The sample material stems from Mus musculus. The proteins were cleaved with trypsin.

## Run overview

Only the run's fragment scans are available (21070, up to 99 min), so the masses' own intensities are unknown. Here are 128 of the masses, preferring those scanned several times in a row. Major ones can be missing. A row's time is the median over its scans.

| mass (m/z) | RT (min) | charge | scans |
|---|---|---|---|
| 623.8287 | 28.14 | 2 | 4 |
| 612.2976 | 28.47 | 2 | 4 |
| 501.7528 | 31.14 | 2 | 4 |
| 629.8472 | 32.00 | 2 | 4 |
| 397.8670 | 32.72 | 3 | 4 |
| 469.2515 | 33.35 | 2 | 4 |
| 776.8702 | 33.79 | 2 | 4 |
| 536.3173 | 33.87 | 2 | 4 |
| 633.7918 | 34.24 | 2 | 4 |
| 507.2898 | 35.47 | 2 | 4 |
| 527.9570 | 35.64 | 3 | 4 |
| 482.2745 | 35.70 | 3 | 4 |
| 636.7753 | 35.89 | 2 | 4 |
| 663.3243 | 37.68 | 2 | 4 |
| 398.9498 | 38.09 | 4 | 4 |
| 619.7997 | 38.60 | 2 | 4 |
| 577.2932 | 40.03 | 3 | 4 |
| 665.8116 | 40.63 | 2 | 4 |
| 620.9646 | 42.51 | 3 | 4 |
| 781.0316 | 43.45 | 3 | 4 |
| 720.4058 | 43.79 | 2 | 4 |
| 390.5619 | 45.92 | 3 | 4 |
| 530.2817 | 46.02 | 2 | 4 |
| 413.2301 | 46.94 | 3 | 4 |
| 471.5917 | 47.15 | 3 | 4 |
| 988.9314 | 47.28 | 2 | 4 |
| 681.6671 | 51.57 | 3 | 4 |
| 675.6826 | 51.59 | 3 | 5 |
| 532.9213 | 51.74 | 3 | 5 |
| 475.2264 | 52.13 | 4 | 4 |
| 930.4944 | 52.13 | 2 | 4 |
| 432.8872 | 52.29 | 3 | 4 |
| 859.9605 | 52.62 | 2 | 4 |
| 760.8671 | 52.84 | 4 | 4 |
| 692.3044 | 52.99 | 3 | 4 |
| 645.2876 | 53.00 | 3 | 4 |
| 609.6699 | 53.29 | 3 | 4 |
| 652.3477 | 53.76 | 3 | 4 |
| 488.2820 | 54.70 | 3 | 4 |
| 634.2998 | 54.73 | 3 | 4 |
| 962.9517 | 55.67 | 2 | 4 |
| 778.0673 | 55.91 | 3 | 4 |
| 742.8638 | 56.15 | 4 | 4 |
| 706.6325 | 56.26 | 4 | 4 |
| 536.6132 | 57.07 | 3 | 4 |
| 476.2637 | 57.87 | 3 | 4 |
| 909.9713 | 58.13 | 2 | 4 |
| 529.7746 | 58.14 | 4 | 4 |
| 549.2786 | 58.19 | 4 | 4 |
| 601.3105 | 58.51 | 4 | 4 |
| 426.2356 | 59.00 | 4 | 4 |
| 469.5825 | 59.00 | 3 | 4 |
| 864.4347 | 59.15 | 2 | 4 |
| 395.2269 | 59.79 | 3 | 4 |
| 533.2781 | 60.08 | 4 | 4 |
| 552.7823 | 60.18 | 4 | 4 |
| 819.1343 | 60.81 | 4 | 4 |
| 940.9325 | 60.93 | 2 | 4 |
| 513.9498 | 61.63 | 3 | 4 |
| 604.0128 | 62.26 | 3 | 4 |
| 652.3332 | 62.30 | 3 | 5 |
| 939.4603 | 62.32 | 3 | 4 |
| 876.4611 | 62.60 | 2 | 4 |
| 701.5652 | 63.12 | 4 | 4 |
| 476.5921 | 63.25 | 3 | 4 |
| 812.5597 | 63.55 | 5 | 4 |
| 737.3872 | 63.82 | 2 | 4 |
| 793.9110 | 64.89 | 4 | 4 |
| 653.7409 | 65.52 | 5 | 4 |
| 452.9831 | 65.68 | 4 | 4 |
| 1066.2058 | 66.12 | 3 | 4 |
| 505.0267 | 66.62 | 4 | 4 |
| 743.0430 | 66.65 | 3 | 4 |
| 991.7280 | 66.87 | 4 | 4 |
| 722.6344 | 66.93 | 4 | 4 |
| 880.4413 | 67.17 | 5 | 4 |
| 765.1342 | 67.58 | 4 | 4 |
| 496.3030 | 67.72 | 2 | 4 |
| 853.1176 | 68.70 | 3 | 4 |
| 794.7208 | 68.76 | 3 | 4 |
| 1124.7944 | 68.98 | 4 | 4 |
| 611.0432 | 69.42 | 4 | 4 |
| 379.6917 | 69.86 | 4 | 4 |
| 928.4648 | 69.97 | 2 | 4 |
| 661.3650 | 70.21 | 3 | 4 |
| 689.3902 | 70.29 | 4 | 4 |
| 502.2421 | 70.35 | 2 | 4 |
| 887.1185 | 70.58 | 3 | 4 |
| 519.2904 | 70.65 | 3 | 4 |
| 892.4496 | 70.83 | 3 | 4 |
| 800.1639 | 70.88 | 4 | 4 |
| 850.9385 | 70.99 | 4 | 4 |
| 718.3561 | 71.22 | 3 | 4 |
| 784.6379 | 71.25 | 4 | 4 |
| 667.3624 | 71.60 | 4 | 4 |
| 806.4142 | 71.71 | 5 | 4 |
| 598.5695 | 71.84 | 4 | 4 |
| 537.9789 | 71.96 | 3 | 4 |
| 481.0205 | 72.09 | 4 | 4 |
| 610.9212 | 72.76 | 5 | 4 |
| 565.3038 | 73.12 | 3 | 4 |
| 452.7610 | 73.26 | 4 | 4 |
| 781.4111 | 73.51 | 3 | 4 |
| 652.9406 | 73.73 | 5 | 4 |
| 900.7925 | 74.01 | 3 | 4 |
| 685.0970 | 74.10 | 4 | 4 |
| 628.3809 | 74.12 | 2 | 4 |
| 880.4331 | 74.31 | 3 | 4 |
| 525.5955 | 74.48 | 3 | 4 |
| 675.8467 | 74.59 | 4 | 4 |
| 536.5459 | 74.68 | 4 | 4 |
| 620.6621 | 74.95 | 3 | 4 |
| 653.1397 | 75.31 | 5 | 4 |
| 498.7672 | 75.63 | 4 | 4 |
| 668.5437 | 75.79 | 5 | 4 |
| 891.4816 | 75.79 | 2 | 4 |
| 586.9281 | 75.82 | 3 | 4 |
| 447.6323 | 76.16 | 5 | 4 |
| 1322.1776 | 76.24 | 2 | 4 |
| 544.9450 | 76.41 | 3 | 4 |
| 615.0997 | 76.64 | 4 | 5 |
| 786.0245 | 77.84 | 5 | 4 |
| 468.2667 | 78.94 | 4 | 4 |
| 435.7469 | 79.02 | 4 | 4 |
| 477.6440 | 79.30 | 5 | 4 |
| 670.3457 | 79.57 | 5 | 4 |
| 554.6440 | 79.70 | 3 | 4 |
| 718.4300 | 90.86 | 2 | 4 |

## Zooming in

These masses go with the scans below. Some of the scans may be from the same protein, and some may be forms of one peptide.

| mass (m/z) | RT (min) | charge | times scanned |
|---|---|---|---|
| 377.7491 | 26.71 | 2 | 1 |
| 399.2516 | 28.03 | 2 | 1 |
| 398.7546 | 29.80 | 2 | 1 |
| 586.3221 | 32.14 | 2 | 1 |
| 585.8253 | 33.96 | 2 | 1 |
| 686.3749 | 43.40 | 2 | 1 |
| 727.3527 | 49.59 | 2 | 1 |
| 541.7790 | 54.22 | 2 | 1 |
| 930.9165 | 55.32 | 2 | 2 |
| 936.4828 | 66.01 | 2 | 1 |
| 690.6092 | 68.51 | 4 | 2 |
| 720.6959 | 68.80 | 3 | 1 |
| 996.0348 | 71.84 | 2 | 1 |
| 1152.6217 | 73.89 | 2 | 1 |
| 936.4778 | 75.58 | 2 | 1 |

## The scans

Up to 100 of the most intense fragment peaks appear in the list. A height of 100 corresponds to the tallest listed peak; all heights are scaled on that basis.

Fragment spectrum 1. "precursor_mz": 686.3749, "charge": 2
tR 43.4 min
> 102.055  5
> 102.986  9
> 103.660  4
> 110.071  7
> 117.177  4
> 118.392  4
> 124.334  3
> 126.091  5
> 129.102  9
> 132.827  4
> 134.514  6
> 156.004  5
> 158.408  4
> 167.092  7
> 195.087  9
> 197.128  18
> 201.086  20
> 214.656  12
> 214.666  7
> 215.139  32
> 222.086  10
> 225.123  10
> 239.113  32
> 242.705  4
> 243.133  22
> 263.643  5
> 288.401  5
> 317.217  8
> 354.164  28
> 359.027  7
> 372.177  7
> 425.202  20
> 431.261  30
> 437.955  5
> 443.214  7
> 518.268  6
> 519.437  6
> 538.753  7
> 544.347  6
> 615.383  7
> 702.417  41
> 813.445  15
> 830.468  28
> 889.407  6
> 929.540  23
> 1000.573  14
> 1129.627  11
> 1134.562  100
Likeliest peptide: ELEAVQSAINK(+42.01)K (fairly high, 95%)
Peak annotations:
102.06: a1
126.09: K(ac)-NH3 immonium
129.10: y1-H2O
201.09: EA internal
215.14: a2
225.12: b2-H2O
243.13: b2
317.22: y2
354.16: b3-H2O
372.18: b3
425.20: b4-H2O
431.26: y3
443.21: b4
544.35: y4
615.38: y5
702.42: y6
813.45: y7-NH3
830.47: y7
929.54: y8
1000.57: y9
1129.63: y10

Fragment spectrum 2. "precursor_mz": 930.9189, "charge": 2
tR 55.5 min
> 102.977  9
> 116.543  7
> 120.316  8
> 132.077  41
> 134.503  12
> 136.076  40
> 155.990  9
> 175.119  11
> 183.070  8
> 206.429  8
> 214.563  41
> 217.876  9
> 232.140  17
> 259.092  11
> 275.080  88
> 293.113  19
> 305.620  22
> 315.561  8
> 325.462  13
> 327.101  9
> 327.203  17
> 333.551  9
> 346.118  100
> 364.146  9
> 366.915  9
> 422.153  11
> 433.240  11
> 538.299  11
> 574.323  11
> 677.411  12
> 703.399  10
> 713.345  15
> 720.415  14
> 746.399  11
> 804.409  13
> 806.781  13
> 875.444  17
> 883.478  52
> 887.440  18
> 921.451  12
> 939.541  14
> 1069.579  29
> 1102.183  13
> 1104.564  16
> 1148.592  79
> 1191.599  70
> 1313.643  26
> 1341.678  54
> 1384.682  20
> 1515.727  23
Likeliest peptide: NC(+57.02)AMADESVYGFK(+43.01)LGR (medium, 75%)
Peak annotations:
136.08: Y immonium
175.12: y1
232.14: y2
275.08: b2
346.12: b3
720.42: y6
883.48: y7
1069.58: y9
1313.64: y11
1384.68: y12
1515.73: y13

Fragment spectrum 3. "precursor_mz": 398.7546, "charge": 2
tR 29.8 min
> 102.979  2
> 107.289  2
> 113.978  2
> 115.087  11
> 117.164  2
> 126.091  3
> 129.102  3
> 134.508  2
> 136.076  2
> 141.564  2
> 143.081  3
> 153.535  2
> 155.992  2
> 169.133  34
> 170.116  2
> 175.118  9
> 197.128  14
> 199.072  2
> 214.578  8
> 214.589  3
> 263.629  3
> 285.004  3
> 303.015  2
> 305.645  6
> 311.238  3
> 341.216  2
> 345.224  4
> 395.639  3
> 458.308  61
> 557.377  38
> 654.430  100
Likeliest peptide: AAPVIK(+42.01)R (high, 99%)
Peak annotations:
115.09: a2
126.09: K(ac)-NH3 immonium
143.08: b2
169.13: PV-CO internal
175.12: y1
197.13: PV internal
345.22: y2
458.31: y3
557.38: y4
654.43: y5

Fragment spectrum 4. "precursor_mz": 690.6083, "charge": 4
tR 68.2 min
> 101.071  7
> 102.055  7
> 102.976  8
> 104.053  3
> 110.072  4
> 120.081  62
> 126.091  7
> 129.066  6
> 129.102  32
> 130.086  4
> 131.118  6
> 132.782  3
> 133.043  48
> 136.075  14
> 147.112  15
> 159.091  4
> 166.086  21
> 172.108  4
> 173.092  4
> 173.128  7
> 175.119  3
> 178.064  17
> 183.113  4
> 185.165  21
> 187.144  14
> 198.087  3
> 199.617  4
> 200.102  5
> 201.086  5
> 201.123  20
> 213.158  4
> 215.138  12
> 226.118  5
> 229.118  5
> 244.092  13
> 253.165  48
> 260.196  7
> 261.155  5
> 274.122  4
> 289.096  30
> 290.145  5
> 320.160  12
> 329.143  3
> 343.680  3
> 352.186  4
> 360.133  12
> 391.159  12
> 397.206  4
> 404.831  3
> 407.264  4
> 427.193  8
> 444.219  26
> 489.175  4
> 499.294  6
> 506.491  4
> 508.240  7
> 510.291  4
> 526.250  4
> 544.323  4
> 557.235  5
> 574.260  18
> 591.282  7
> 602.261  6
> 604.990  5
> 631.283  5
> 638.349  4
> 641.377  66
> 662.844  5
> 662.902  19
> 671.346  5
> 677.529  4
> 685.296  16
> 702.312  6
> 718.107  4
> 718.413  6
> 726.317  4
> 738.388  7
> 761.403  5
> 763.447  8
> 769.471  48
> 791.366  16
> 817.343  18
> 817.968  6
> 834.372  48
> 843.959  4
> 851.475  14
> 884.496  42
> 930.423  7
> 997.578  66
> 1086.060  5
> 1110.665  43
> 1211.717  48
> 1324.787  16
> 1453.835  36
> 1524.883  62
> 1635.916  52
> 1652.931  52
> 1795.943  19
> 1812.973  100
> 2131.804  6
Likeliest peptide: ASNK(+43.01)FGADIC(+57.02)QAELTIIDKPHFIK (fairly high, 85%)
Peak annotations:
101.07: Q immonium
102.06: E immonium
110.07: H immonium
120.08: F immonium
129.07: GA internal
129.10: y1-H2O
130.09: y1-NH3
133.04: C(cam) immonium
147.11: y1
172.11: QA-CO internal
173.09: AE-CO internal
187.14: LT-CO internal
200.10: QA internal
201.09: AE internal
201.12: DI-CO internal
215.14: LT internal
229.12: DI internal
244.09: GAD internal
260.20: y2
274.12: IC(+57.02) internal
289.10: C(+57.02)Q internal
329.14: QAE internal
360.13: C(+57.02)QA internal
391.16: FGAD internal
407.26: y3
427.19: b4-NH3
444.22: b4
489.18: C(+57.02)QAE internal
499.29: y8 2+
544.32: y4
574.26: b5-NH3
591.28: b5
604.99: y15 3+
631.28: b6-NH3
641.38: y5
662.90: y11 2+
702.31: b7-NH3
718.41: y12-H2O 2+
769.47: y6
817.34: b8-NH3
817.97: y14-H2O 2+
834.37: b8
884.50: y7
930.42: b9-NH3
997.58: y8
1110.67: y9
1211.72: y10
1324.79: y11
1453.84: y12
1524.88: y13
1635.92: y14-NH3
1652.93: y14
1795.94: y15-NH3
1812.97: y15

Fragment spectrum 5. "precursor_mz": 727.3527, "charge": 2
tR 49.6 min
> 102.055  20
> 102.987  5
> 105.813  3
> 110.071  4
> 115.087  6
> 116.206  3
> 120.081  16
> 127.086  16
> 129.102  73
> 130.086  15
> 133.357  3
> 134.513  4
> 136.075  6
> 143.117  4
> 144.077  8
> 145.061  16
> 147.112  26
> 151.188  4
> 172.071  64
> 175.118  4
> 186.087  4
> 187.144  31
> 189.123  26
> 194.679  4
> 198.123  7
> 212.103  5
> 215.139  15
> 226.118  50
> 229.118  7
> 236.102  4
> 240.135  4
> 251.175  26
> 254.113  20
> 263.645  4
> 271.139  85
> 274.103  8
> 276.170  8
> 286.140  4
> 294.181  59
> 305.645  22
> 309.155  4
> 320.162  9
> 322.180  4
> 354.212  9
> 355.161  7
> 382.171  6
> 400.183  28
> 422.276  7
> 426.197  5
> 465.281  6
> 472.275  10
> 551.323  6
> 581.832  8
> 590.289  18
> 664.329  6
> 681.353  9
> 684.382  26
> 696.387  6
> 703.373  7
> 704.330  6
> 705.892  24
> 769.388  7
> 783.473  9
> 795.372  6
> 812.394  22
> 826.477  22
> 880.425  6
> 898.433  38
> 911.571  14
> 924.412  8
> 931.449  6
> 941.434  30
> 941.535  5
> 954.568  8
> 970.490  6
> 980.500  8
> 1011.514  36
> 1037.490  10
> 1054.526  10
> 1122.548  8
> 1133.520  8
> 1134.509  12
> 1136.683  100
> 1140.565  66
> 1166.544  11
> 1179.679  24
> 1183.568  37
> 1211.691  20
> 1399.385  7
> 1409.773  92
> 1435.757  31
Likeliest peptide: NGVEIEMSEK(+43.01)FK (medium, 75%)
Peak annotations:
102.06: E immonium
120.08: F immonium
129.10: y1-H2O
130.09: y1-NH3
144.08: a2
147.11: y1
172.07: b2
254.11: b3-NH3
271.14: b3
276.17: y2-H2O
286.14: GVE internal
294.18: y2
382.17: b4-H2O
400.18: b4
465.28: y3
664.33: y5-NH3
681.35: y5
795.37: y6-NH3
812.39: y6
924.41: y7-NH3
941.43: y7
1037.49: y8-NH3
1054.53: y8
1166.54: y9-NH3
1183.57: y9

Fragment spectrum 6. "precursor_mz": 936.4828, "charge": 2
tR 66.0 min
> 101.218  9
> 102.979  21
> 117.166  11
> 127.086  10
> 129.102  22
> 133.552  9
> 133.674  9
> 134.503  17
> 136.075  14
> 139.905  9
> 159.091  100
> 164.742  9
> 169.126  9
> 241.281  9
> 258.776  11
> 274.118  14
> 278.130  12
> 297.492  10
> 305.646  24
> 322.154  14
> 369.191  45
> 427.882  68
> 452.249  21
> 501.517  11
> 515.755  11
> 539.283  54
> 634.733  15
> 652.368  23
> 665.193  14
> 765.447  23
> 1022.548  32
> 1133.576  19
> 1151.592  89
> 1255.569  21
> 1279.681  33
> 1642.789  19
Likeliest peptide: ISWYK(+42.01)EEQLLSTGFK as its M+1 isotope (fairly high, 90%)
Peak annotations:
129.10: y1-H2O
136.08: Y immonium
159.09: W immonium
274.12: SW internal
369.19: b3-H2O
452.25: y4
539.28: y5
652.37: y6
765.45: y7
1022.55: y9
1133.58: y10-H2O
1151.59: y10

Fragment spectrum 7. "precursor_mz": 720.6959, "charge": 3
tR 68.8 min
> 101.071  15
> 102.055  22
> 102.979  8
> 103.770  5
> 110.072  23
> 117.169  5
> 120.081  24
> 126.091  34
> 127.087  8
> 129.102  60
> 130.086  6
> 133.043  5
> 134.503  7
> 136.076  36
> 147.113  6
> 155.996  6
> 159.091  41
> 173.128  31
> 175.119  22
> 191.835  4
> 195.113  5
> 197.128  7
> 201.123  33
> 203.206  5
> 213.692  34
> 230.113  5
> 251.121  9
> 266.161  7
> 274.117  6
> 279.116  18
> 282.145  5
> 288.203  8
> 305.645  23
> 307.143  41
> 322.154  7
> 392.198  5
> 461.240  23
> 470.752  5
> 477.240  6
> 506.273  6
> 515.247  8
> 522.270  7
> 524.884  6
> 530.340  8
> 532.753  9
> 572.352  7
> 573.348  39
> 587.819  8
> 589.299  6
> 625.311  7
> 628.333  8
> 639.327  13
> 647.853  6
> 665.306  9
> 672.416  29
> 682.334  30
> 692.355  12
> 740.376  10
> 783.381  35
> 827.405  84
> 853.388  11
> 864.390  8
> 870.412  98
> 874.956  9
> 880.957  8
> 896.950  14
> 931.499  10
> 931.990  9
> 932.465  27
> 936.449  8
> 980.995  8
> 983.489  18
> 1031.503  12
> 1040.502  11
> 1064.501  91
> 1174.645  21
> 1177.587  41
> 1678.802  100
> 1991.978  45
Likeliest peptide: ISWYKEEQLLSTGFK(+43.01)C(+57.02)K (fairly high, 90%)
Peak annotations:
101.07: Q immonium
102.06: E immonium
120.08: F immonium
129.10: y1-H2O
130.09: y1-NH3
133.04: C(cam) immonium
136.08: Y immonium
147.11: y1
159.09: W immonium
173.13: a2
201.12: b2
307.14: y2
392.20: y6 2+
515.25: KEEQ internal
532.75: b8 2+
589.30: b9 2+
625.31: y4
665.31: y5-NH3
682.33: y5
783.38: y6
853.39: y7-NH3
870.41: y7
936.45: b7
983.49: y8
1064.50: b8
1177.59: b9

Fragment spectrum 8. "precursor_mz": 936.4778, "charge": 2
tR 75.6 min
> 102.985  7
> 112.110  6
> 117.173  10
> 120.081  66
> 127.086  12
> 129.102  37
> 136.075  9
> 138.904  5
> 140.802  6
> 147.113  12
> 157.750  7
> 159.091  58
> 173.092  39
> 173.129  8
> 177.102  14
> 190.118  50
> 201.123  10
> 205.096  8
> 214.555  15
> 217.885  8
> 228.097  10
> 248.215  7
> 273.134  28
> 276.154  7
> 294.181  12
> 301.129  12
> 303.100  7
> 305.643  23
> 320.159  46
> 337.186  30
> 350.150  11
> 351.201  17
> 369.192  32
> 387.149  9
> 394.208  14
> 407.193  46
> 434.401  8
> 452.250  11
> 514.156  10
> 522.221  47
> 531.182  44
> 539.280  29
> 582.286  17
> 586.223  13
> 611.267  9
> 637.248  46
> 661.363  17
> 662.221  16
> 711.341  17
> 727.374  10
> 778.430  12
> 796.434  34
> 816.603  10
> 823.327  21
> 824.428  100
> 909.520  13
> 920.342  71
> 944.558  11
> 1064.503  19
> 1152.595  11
Likeliest peptide: ISWYK(+42.01)EEQLLSTGFK as its M+1 isotope (medium, 75%); or ISWYK(+42.01)EEQ(+0.98)LLSTGFK (very low, 10%)
Deamidation and a 13C precursor both add about 1 Da.
Peak annotations under the best match:
120.08: F immonium
129.10: y1-H2O
136.08: Y immonium
147.11: y1
159.09: W immonium
173.13: a2
201.12: b2
294.18: y2
351.20: y3
369.19: b3-H2O
387.15: EEQ internal
452.25: y4
539.28: y5

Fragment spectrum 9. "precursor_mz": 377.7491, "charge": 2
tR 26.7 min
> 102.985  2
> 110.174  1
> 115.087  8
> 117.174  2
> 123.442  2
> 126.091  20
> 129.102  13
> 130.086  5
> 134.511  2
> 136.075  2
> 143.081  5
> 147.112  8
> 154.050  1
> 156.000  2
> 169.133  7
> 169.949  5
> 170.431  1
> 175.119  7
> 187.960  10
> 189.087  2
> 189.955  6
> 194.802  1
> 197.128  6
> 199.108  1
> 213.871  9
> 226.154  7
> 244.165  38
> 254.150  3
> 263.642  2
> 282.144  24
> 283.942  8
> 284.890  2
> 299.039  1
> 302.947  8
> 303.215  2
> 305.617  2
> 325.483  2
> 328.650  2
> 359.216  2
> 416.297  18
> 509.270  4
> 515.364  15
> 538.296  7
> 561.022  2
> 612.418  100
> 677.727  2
Against scan 3, this peptide measures about 42.01 Da lighter. The peaks in common include scan 3's b2 and y1. Shifted by that mass: scan 3's y2 to 303.22, y3 to 416.30, y4 to 515.36, y5 to 612.42.
Likeliest peptide: AAPVIKR (fairly high, 95%)
Peak annotations:
115.09: a2
143.08: b2
169.13: PV-CO internal
175.12: y1
197.13: PV internal
303.22: y2
416.30: y3
515.36: y4
612.42: y5

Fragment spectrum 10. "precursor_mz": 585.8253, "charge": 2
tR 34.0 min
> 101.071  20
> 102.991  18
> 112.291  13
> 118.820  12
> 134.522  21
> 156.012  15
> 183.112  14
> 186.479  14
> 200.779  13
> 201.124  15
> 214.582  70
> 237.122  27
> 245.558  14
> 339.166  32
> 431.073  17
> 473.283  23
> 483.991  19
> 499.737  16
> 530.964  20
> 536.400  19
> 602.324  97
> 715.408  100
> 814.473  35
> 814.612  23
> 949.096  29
Likeliest peptide: EVQVIEK(+42.01)QR (high, 99%)
Peak annotations:
101.07: Q immonium
201.12: a2
339.17: b3-H2O
473.28: y3
602.32: y4
715.41: y5
814.47: y6

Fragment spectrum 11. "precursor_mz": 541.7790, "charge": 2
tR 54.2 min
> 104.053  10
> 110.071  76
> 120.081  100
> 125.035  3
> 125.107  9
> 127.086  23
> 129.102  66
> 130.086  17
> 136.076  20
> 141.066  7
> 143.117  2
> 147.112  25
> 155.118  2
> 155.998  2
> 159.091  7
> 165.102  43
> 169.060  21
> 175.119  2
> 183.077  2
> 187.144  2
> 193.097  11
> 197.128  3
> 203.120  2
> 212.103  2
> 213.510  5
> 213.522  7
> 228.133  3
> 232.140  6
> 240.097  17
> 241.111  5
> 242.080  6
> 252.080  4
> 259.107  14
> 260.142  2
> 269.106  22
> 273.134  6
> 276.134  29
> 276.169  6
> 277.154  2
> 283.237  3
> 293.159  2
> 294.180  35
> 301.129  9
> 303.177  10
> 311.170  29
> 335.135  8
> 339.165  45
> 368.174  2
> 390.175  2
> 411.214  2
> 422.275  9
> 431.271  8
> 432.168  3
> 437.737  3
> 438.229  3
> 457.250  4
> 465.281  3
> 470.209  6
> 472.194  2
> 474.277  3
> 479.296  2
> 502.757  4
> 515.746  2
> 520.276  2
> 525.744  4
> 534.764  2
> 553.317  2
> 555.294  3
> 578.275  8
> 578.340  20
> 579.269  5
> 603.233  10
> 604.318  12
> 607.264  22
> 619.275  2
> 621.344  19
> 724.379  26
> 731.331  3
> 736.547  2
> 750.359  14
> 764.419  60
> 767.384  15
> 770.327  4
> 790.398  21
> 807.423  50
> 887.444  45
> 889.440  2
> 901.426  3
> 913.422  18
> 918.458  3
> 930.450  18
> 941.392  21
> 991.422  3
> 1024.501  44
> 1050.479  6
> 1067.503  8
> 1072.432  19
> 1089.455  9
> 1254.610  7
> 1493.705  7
Likeliest peptide: FQWFK(+43.01)AGR (fairly high, 90%)
Peak annotations:
120.08: F immonium
159.09: W immonium
175.12: y1
232.14: y2
259.11: b2-NH3
276.13: b2
303.18: y3
457.25: y4-NH3
474.28: y4
604.32: y5-NH3
621.34: y5
790.40: y6-NH3
807.42: y6
918.46: y7-NH3

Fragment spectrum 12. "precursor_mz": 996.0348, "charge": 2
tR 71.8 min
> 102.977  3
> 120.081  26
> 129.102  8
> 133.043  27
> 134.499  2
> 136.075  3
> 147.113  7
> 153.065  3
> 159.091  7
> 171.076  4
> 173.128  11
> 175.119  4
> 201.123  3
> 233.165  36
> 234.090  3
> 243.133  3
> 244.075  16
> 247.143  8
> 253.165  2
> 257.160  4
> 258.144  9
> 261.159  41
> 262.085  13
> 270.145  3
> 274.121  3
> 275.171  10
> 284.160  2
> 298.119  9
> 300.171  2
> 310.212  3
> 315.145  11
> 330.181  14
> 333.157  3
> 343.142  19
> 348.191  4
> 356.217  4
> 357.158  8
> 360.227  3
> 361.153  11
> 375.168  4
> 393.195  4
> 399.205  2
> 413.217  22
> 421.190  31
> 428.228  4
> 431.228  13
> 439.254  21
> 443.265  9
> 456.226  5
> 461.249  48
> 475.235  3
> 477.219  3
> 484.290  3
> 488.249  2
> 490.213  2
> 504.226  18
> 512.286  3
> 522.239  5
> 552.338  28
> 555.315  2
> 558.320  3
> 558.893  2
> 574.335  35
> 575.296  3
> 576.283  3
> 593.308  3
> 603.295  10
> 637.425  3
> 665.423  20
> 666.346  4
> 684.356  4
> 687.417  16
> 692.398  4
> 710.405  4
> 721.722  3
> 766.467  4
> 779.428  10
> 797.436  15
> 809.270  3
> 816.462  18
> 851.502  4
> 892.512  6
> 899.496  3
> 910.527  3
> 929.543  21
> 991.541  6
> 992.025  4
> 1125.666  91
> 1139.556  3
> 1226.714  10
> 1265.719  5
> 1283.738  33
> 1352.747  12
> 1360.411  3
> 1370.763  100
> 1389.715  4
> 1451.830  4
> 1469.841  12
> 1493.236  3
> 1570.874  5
Likeliest peptide: FLC(+57.02)TVSGTPVIEIIWQK (high, 99%)
Peak annotations:
120.08: F immonium
129.10: y1-H2O
133.04: C(cam) immonium
147.11: y1
159.09: W immonium
173.13: TV-CO internal
201.12: TV internal
233.17: a2
234.09: C(+57.02)T-CO internal
243.13: IE internal
244.08: C(+57.02)T-H2O internal
257.16: y2-H2O
258.14: y2-NH3
261.16: b2
262.09: C(+57.02)T internal
274.12: LC(+57.02) internal
275.17: y2
300.17: IW internal
310.21: PVI internal
315.15: WQ internal
343.14: C(+57.02)TV-H2O internal
356.22: IEI internal
357.16: LC(+57.02)T-H2O internal
361.15: C(+57.02)TV internal
375.17: LC(+57.02)T internal
393.20: a3
421.19: b3
428.23: IWQ internal
439.25: PVIE internal
461.25: y3
504.23: b4-H2O
522.24: b4
552.34: PVIEI internal
574.34: y4
603.30: b5-H2O
665.42: PVIEII internal
687.42: y5
816.46: y6
929.54: y7
1125.67: y9
1226.71: y10
1265.72: y11-H2O
1283.74: y11
1352.75: y12-H2O
1370.76: y12
1451.83: y13-H2O
1469.84: y13
1570.87: y14

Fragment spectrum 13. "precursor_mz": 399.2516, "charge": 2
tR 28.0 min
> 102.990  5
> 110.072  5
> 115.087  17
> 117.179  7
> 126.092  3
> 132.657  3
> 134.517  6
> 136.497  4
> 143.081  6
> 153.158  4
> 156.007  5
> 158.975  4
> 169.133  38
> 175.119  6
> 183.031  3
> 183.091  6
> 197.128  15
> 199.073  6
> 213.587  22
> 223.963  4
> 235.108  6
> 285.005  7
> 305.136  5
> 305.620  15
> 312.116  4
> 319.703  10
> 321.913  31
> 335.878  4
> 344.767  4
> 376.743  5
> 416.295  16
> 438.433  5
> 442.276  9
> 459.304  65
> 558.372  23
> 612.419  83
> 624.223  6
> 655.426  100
Against scan 9, this peptide measures about 43.00 Da heavier. Recurring here: that scan's b2 and y1. Moved by the same mass: that scan's y3 to 459.30, y4 to 558.37, y5 to 655.43.
Likeliest peptide: AAPVIK(+43.01)R (fairly high, 90%)
Peak annotations:
115.09: a2
143.08: b2
169.13: PV-CO internal
175.12: y1
197.13: PV internal
319.70: y5-NH3 2+
442.28: y3-NH3
459.30: y3
558.37: y4
655.43: y5

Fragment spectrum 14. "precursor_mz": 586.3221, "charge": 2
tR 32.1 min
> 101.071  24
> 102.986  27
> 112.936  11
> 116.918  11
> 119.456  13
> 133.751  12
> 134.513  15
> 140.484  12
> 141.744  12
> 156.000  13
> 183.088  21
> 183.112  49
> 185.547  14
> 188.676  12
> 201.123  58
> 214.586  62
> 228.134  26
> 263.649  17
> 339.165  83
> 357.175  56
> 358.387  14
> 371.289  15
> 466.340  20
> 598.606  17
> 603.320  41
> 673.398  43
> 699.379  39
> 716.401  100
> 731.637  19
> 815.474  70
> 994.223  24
Likeliest peptide: EVQVIEK(+43.01)QR (very low, 35%)
Peak annotations:
101.07: Q immonium
201.12: a2
228.13: VQ internal
339.17: b3-H2O
357.18: b3
603.32: y4
699.38: y5-NH3
716.40: y5
815.47: y6

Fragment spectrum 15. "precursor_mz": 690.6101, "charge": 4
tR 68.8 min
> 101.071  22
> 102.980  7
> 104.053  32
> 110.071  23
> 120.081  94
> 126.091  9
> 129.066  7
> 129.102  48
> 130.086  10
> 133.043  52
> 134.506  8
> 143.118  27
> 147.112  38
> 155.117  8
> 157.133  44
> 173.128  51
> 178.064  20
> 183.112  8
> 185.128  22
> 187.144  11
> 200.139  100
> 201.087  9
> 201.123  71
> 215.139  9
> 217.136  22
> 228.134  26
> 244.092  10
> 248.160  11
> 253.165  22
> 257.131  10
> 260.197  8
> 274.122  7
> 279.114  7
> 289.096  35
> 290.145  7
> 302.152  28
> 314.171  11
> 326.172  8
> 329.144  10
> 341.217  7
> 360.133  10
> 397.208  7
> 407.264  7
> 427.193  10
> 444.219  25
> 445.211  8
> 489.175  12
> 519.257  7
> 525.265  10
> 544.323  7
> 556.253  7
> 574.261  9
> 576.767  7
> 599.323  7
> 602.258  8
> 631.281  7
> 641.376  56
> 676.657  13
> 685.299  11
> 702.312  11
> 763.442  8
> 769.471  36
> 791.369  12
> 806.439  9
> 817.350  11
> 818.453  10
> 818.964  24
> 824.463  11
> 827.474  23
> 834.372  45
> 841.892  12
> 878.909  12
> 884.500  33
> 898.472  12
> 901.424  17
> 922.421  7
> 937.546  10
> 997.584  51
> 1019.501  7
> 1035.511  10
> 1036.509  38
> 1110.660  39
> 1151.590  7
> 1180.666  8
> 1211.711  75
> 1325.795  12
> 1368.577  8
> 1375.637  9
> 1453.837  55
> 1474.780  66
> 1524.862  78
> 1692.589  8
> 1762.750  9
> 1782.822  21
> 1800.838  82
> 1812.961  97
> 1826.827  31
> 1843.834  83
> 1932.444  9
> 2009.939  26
Likeliest peptide: ASNK(+42.01)FGADIC(+57.02)QAELTIIDKPHFIK as its M+1 isotope (fairly high, 85%); or ASN(+0.98)K(+42.01)FGADIC(+57.02)QAELTIIDKPHFIK (very low, 15%)
Deamidation and a 13C precursor both add about 1 Da.
Peak annotations under the best match:
101.07: Q immonium
110.07: H immonium
120.08: F immonium
126.09: K(ac)-NH3 immonium
129.10: y1-H2O
130.09: y1-NH3
133.04: C(cam) immonium
143.12: K(ac) immonium
147.11: y1
244.09: GAD internal
260.20: y2
314.17: AEL internal
329.14: QAE internal
360.13: C(+57.02)QA internal
407.26: y3
489.18: C(+57.02)QAE internal
519.26: SNK(+42.01)F internal
544.32: y4
641.38: y5
769.47: y6
818.45: y14-NH3 2+
884.50: y7
898.47: y15-NH3 2+
997.58: y8
1110.66: y9
1211.71: y10
1453.84: y12
1524.86: y13
1812.96: y15

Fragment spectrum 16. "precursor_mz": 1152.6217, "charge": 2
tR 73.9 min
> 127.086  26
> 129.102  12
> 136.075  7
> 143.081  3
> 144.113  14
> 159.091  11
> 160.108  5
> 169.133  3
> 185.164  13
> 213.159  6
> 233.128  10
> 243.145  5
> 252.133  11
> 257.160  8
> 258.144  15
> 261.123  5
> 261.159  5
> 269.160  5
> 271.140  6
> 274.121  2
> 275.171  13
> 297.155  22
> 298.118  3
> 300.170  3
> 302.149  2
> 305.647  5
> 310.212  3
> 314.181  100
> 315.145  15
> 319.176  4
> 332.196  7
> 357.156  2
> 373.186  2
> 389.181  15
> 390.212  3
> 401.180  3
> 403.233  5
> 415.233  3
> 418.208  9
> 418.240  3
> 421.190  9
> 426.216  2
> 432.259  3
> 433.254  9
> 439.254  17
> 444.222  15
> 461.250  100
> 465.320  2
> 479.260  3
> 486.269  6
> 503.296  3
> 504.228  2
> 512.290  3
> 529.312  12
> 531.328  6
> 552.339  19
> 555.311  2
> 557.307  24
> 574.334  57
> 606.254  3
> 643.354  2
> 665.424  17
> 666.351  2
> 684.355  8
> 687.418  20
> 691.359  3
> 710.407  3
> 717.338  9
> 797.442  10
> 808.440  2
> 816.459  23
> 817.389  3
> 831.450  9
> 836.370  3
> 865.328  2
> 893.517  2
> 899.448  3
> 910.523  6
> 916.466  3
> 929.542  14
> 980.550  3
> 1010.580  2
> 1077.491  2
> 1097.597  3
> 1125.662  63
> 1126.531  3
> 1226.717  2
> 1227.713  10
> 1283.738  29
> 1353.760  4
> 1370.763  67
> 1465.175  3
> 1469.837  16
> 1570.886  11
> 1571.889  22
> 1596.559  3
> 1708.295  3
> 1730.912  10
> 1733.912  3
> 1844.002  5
Compared with scan 12, the neutral mass is about 313.17 Da heavier. The peaks in common include that scan's y6, y7, y9, y10, y11, y12, y13 and y14. Shifted by that mass: scan 12's b2 to 574.33 (b5 here).
Likeliest peptide: AAK(+43.01)FLC(+57.02)TVSGTPVIEIIWQK (fairly high, 90%)
Peak annotations:
129.10: y1-H2O
143.08: b2
159.09: W immonium
185.16: VI-CO internal
213.16: VI internal
243.15: AK(+43.01) internal
257.16: y2-H2O
258.14: y2-NH3
261.16: FL internal
274.12: LC(+57.02) internal
275.17: y2
297.16: b3-NH3
300.17: IW internal
310.21: PVI internal
314.18: b3
315.15: WQ internal
319.18: K(+43.01)F internal
390.21: AK(+43.01)F internal
421.19: FLC(+57.02) internal
432.26: K(+43.01)FL internal
433.25: a4
439.25: PVIE internal
444.22: b4-NH3
461.25: b4
503.30: AK(+43.01)FL internal
552.34: PVIEI internal
557.31: b5-NH3
574.33: b5
665.42: PVIEII internal
687.42: y5
717.34: b6-NH3
816.46: y6
916.47: b8-H2O
929.54: y7
1125.66: y9
1226.72: y10
1283.74: y11
1370.76: y12
1469.84: y13
1570.89: y14
1730.91: b16
1844.00: b17

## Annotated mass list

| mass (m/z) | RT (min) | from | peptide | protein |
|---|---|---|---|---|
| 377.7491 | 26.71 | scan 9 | AAPVIKR | Ttn |
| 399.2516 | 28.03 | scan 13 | AAPVIK(+43.01)R | Ttn |
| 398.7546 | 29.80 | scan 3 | AAPVIK(+42.01)R | Ttn |
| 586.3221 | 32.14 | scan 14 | EVQVIEK(+43.01)QR (only a guess) | Ttn, if the peptide is right |
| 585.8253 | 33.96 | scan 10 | EVQVIEK(+42.01)QR | Ttn |
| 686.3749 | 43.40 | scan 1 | ELEAVQSAINK(+42.01)K | Ttn |
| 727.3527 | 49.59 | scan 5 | NGVEIEMSEK(+43.01)FK (uncertain) | Ttn, if the peptide is right |
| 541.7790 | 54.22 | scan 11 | FQWFK(+43.01)AGR | Ttn |
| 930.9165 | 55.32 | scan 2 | NC(+57.02)AMADESVYGFK(+43.01)LGR (uncertain) | Ttn, if the peptide is right |
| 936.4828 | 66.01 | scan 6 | ISWYK(+42.01)EEQLLSTGFK as its M+1 isotope | Ttn |
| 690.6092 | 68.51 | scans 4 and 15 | ASNK(+43.01)FGADIC(+57.02)QAELTIIDKPHFIK | Ttn |
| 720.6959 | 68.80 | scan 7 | ISWYKEEQLLSTGFK(+43.01)C(+57.02)K | Ttn |
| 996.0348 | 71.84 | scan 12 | FLC(+57.02)TVSGTPVIEIIWQK | Ttn |
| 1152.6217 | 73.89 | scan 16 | AAK(+43.01)FLC(+57.02)TVSGTPVIEIIWQK | Ttn |
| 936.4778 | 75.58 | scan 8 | ISWYK(+42.01)EEQLLSTGFK as its M+1 isotope (uncertain) | Ttn |

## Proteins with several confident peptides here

- Scans 1, 3, 4, 6, 7, 8, 9, 10, 11, 12, 13, 15 and 16: 9 peptides of Titin (Ttn, A2ASS6). These scans cover residues 3161-3169, 3276-3292, 4342-4348, 4375-4382, 4455-4474 and 4513-4548 of its 35213 residues. Scans 2, 5 and 14 may belong here too.